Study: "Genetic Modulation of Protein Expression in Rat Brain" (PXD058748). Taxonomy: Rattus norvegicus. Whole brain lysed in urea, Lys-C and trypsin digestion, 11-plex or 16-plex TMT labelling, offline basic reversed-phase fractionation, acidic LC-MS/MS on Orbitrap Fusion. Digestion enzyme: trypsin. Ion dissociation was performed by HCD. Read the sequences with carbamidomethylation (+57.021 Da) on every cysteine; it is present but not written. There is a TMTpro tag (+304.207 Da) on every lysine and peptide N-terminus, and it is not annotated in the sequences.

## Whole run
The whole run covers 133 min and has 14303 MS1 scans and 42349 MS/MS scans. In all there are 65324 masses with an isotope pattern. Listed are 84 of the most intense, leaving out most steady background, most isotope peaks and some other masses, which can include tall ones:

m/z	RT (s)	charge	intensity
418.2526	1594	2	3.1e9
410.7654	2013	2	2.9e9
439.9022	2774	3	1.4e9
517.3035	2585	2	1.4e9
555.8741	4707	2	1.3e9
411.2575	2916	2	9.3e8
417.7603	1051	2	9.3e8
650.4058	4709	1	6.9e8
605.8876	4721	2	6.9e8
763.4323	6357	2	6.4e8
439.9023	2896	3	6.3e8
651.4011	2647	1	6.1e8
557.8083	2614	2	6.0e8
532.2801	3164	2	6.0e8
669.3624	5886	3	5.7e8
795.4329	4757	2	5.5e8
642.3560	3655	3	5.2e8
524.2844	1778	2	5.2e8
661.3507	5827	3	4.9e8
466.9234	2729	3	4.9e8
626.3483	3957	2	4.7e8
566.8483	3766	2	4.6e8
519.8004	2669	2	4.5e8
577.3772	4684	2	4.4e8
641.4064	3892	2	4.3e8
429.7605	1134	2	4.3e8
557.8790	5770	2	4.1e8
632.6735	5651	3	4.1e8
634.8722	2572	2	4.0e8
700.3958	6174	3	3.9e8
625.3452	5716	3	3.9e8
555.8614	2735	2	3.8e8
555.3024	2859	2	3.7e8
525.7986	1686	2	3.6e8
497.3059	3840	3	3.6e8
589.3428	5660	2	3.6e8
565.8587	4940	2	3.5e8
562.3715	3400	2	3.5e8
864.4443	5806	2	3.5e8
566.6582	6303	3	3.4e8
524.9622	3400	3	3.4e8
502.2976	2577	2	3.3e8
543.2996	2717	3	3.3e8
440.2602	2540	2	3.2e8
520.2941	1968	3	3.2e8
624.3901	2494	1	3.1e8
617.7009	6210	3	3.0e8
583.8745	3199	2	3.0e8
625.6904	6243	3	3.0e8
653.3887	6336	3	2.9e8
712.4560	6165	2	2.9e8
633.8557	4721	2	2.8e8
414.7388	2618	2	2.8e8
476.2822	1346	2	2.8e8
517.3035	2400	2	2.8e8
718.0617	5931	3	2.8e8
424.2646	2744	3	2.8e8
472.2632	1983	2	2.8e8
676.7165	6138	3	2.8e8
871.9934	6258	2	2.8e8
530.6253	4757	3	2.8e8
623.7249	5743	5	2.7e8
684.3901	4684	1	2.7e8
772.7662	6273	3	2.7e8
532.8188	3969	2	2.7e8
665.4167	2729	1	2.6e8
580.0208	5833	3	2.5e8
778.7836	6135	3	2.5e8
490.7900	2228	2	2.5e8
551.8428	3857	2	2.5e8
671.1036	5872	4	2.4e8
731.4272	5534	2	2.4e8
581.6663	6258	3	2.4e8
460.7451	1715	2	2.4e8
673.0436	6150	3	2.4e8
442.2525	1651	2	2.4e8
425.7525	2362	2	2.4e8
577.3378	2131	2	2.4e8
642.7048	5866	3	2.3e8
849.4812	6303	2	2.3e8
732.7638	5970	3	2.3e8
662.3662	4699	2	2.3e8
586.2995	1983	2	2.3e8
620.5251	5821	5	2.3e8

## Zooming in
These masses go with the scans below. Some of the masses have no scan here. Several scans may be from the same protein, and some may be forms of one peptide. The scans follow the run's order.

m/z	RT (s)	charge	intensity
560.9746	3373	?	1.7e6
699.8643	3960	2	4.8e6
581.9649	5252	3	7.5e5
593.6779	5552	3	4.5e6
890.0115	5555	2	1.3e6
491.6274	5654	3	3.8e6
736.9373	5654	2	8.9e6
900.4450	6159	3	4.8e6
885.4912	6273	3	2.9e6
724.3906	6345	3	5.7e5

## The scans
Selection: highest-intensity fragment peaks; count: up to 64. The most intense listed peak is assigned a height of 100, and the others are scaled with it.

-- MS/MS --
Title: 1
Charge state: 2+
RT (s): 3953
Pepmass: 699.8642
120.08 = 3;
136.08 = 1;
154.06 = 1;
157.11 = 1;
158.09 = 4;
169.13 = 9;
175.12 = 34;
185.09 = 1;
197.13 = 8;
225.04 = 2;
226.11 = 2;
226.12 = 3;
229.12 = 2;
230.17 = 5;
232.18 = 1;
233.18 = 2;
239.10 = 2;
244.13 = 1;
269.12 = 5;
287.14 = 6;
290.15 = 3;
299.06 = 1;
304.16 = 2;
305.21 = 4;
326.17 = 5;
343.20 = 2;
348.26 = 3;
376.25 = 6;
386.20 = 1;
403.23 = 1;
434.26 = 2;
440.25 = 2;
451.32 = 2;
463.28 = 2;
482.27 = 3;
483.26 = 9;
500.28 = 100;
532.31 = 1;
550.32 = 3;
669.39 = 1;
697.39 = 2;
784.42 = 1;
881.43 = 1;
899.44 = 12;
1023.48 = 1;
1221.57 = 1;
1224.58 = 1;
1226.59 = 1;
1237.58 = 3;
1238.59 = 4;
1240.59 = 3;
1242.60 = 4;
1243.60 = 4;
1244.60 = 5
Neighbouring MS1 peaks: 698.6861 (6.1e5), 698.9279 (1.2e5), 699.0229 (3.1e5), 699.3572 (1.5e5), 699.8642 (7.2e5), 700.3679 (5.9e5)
Leading candidate: ASSFSDPVER
Estimated confidence: 0.99
Ion assignments: 500.28 (y4) | 175.12 (y1) | 899.44 (b6) | 169.13 (int PV-CO) | 483.26 (y4-NH3) | 197.13 (int PV) | 376.25 (b1) | 287.14 (y2-NH3) | 326.17 (int PVE) | 158.09 (y1-NH3) | 305.21 (cleaved tag) | 120.08 (immonium F) | 348.26 (a1) | 550.32 (b3) | 482.27 (y4-H2O) | 463.28 (b2) | 304.16 (y2) | 697.39 (b4) | 229.12 (int VE) | 881.43 (b6-H2O) | 386.20 (y3-NH3) | 669.39 (a4) | 532.31 (b3-H2O) | 403.23 (y3) | 1023.48 (y9) | 784.42 (b5) | 157.11 (y1-H2O)

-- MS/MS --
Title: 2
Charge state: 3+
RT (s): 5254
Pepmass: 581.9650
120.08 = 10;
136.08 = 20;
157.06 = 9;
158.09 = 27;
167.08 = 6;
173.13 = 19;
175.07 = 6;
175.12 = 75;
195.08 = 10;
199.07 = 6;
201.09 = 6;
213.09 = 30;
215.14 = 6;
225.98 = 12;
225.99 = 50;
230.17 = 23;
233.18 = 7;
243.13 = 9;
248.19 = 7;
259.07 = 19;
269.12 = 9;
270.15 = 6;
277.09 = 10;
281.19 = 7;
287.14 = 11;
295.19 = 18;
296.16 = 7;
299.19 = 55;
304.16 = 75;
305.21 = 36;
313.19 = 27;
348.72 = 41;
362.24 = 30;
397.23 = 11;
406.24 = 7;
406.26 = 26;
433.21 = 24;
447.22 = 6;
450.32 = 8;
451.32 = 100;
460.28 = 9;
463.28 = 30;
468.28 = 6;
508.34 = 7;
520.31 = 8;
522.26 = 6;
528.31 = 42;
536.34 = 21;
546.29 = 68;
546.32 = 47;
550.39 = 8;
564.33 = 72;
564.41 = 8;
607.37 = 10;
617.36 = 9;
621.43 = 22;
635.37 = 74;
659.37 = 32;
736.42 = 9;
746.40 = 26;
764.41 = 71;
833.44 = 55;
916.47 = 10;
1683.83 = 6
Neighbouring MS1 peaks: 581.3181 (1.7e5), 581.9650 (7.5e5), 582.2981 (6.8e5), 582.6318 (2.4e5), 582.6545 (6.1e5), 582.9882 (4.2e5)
Leading candidate: TGTAEM[Oxidation]SSILEER
Estimated confidence: 0.99
Ion assignments: 175.12 (y1) | 304.16 (y2) | 635.37 (b4) | 564.33 (b3) | 764.41 (b5) | 546.29 (y4) | 833.44 (y7) | 546.32 (b3-H2O) | 305.21 (cleaved tag) | 659.37 (y5) | 463.28 (b2) | 158.09 (y1-NH3) | 406.26 (b1) | 746.40 (y6) | 433.21 (y3) | 536.34 (a3) | 259.07 (int EM[Oxidation]-H2O) | 287.14 (y2-NH3) | 916.47 (y8-CH4SO) | 277.09 (int EM[Oxidation]) | 607.37 (a4) | 617.36 (b4-H2O) | 243.13 (int LE) | 157.06 (int SS-H2O) | 736.42 (a5) | 201.09 (int AE) | 175.07 (int SS) | 215.14 (int LE-CO)

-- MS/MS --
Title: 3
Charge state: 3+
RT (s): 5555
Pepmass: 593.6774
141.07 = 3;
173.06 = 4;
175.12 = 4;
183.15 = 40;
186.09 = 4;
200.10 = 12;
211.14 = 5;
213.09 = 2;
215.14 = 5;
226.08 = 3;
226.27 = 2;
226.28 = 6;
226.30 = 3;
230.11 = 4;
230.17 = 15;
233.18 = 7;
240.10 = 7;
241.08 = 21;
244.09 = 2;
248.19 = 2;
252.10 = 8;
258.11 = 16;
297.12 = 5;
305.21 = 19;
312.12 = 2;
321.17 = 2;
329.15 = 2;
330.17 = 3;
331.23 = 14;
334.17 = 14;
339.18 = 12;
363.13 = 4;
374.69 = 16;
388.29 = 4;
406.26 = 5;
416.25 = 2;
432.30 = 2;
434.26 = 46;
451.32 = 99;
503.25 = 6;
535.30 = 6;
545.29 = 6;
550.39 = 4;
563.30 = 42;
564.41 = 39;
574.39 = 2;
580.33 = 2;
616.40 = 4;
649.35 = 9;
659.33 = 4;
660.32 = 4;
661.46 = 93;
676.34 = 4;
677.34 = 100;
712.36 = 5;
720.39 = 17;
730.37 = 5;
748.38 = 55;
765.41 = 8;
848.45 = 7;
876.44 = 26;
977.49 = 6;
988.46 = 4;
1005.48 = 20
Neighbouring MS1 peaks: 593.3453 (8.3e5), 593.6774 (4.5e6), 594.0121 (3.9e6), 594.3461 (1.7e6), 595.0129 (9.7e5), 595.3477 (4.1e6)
Leading candidate: EENAQELPIK
Estimated confidence: 0.99
Ion assignments: 677.34 (b3) | 451.32 (y1) | 661.46 (y3) | 748.38 (b4) | 434.26 (b1) | 563.30 (b2) | 183.15 (int LP-CO) | 564.41 (y2) | 876.44 (b5) | 1005.48 (b6) | 305.21 (cleaved tag) | 720.39 (a4) | 258.11 (int QE) | 331.23 (y3^2) | 200.10 (int AQ) | 649.35 (a3) | 240.10 (int QE-H2O) | 848.45 (a5) | 545.29 (b2-H2O) | 535.30 (a2) | 977.49 (a6) | 211.14 (int LP) | 406.26 (a1) | 730.37 (b4-H2O) | 230.11 (int QE-CO) | 988.46 (b6-NH3) | 186.09 (int NA) | 660.32 (b3-NH3) | 659.33 (b3-H2O) | 226.08 (int EN-H2O) | 244.09 (int EN) | 329.15 (int AQE)

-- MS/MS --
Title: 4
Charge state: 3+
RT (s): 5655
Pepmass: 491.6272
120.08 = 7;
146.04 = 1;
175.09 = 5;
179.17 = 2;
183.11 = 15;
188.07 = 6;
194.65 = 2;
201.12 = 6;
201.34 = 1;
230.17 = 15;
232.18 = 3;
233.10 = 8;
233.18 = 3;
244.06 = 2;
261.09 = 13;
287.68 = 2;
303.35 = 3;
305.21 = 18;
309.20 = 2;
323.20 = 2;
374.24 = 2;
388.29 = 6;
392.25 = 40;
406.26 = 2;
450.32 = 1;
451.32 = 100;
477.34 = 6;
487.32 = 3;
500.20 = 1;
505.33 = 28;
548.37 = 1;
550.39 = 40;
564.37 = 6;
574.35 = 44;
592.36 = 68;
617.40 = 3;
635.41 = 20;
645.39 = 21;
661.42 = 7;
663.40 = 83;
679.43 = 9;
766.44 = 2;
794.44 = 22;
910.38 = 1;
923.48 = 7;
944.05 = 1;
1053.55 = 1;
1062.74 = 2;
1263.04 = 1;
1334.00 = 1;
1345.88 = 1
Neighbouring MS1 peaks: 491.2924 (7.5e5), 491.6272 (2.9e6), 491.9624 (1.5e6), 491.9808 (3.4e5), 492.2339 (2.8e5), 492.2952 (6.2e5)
Leading candidate: SLSAMEVK
Estimated confidence: 0.99
Ion assignments: 451.32 (y1) | 663.40 (b4) | 592.36 (b3) | 574.35 (b3-H2O) | 550.39 (y2) | 392.25 (b1) | 505.33 (b2) | 794.44 (b5) | 645.39 (b4-H2O) | 635.41 (a4) | 305.21 (cleaved tag) | 183.11 (int LS-H2O) | 261.09 (int ME) | 679.43 (y3) | 233.10 (int ME-CO) | 923.48 (b6) | 661.42 (y3-H2O) | 477.34 (a2) | 564.37 (a3) | 201.12 (int LS) | 487.32 (b2-H2O) | 766.44 (a5)

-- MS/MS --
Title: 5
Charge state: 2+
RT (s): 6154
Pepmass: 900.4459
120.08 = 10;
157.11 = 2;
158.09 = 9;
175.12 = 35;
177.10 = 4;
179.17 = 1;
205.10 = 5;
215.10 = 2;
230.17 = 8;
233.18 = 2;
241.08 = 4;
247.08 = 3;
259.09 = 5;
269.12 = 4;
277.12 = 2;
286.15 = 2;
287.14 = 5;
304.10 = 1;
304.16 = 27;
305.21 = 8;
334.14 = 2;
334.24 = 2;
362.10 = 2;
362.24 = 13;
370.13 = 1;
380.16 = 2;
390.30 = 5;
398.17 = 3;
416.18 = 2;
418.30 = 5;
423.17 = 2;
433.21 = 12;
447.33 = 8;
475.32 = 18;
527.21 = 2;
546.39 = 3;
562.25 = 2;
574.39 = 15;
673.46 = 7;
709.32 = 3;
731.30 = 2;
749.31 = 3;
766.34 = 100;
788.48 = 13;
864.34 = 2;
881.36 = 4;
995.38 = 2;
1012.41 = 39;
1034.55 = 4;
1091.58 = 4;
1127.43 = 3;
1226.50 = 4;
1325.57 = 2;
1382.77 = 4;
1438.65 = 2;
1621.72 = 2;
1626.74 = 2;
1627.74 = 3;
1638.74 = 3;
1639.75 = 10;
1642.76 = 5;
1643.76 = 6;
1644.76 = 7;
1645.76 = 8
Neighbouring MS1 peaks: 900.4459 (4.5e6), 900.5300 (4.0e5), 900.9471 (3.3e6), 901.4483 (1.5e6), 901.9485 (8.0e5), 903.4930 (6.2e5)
Leading candidate: GLVVDMDGFEEER
Estimated confidence: 0.99
Ion assignments: 766.34 (y6) | 1012.41 (y8) | 175.12 (y1) | 304.16 (y2) | 475.32 (b2) | 574.39 (b3) | 362.24 (b1) | 788.48 (b5) | 433.21 (y3) | 120.08 (immonium F) | 158.09 (y1-NH3) | 305.21 (cleaved tag) | 447.33 (a2) | 673.46 (b4) | 205.10 (int GF) | 259.09 (int EE) | 287.14 (y2-NH3) | 1034.55 (b7) | 241.08 (int EE-H2O) | 177.10 (int GF-CO) | 881.36 (y7) | 1091.58 (b8) | 1226.50 (y10) | 1127.43 (y9) | 749.31 (y6-NH3) | 546.39 (a3) | 709.32 (y5) | 247.08 (int DM) | 1325.57 (y11) | 277.12 (int FE) | 562.25 (y4) | 286.15 (y2-H2O) | 334.14 (int GFE) | 416.18 (y3-NH3) | 864.34 (y7-NH3) | 215.10 (int VD) | 1438.65 (y12) | 362.10 (int DMD) | 334.24 (a1) | 157.11 (y1-H2O) | 995.38 (y8-NH3) | 304.10 (int MDG)

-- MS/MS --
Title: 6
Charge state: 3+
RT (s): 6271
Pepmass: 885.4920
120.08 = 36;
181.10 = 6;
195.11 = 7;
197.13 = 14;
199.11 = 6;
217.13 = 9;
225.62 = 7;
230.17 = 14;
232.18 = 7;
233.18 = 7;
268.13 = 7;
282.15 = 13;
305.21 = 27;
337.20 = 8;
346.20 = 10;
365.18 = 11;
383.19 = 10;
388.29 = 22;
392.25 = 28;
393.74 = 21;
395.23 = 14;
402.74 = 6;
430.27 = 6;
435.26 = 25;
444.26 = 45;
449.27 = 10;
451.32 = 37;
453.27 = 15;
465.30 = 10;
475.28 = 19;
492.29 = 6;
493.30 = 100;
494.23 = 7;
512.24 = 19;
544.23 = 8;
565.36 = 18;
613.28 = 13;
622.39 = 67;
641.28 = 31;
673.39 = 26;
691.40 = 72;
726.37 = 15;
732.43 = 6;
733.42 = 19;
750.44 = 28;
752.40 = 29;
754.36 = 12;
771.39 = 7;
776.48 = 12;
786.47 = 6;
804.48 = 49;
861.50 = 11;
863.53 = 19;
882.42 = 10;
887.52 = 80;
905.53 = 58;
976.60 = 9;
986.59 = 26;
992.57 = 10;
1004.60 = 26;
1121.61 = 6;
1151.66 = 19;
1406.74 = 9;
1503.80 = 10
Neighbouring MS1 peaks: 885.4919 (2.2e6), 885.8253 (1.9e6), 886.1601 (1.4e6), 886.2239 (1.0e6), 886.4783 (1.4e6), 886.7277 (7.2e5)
Leading candidate: STPTLTVFPPSTEELQGNK
Estimated confidence: 0.99
Ion assignments: 493.30 (b2) | 887.52 (b6-H2O) | 691.40 (b4) | 622.39 (y3) | 905.53 (b6) | 804.48 (b5) | 451.32 (y1) | 120.08 (immonium F) | 641.28 (int PPSTEE) | 752.40 (y11^2) | 392.25 (b1) | 750.44 (y4) | 305.21 (cleaved tag) | 673.39 (b4-H2O) | 986.59 (b7-H2O) | 1004.60 (b7) | 1151.66 (b8) | 863.53 (y5) | 475.28 (b2-H2O) | 733.42 (y4-NH3) | 512.24 (int PPSTE) | 565.36 (y2) | 282.15 (int PPS) | 776.48 (a5) | 992.57 (y6) | 1503.80 (y11) | 383.19 (int PPST) | 465.30 (a2) | 976.60 (a7) | 1406.74 (y10) | 544.23 (int PSTEE) | 195.11 (int PP) | 786.47 (b5-H2O) | 181.10 (int TP-H2O) | 199.11 (int TP) | 732.43 (y4-H2O) | 1121.61 (y7)

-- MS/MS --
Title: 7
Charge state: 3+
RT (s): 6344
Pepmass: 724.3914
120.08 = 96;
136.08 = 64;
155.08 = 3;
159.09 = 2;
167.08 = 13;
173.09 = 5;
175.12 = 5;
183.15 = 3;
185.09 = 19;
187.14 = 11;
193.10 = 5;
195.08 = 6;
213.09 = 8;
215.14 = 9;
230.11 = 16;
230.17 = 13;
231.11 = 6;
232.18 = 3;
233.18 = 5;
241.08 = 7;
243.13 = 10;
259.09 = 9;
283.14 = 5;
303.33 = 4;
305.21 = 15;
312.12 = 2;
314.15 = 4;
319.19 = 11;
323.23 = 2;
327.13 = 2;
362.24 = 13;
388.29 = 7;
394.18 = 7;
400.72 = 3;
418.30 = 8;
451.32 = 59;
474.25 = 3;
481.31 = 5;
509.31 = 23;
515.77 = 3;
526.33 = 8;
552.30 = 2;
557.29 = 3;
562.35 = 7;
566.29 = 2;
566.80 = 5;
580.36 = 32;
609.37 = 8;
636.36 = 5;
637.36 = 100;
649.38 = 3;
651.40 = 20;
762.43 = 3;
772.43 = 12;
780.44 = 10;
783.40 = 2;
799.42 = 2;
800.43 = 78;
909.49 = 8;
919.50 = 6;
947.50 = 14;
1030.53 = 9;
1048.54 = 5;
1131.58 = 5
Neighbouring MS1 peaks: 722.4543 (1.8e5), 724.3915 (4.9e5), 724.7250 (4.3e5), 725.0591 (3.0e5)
Leading candidate: GFQYFTTLEEAEK
Estimated confidence: 0.99
Ion assignments: 637.36 (b3) | 120.08 (immonium F) | 800.43 (b4) | 136.08 (immonium Y) | 451.32 (y1) | 580.36 (y2) | 509.31 (b2) | 651.40 (y3) | 305.21 (cleaved tag) | 947.50 (b5) | 362.24 (b1) | 772.43 (a4) | 187.14 (int TL-CO) | 780.44 (y4) | 243.13 (int LE) | 215.14 (int TL) | 1030.53 (b6-H2O) | 259.09 (int EE) | 909.49 (y5) | 609.37 (a3) | 562.35 (y2-H2O) | 241.08 (int EE-H2O) | 919.50 (a5) | 481.31 (a2) | 1048.54 (b6) | 1131.58 (b7-H2O) | 762.43 (y4-H2O) | 783.40 (b4-NH3)

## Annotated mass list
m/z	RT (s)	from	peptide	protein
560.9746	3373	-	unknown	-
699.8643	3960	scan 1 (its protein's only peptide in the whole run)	ASSFSDPVER	Osbpl1a (rests on one peptide)
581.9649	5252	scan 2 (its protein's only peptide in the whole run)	TGTAEM[Oxidation]SSILEER	Atp5f1a (rests on one peptide)
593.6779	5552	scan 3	EENAQELPIK	a variant or close relative of Slk
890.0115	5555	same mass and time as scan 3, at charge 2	EENAQELPIK	a variant or close relative of Slk
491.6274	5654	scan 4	SLSAMEVK	Aars1
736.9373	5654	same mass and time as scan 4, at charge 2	SLSAMEVK	Aars1
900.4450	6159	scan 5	GLVVDMDGFEEER	Aars1
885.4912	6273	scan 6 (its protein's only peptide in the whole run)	STPTLTVFPPSTEELQGNK	Ig lambda-2 chain C region (P20767) (rests on one peptide)
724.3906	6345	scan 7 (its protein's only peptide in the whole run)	GFQYFTTLEEAEK	Slc26a11 (rests on one peptide)

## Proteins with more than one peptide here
- Scans 4 and 5: 2 peptides of Alanine--tRNA ligase, cytoplasmic (Aars1, P50475). These scans cover residues 433-445 and 773-780 of its 968 residues.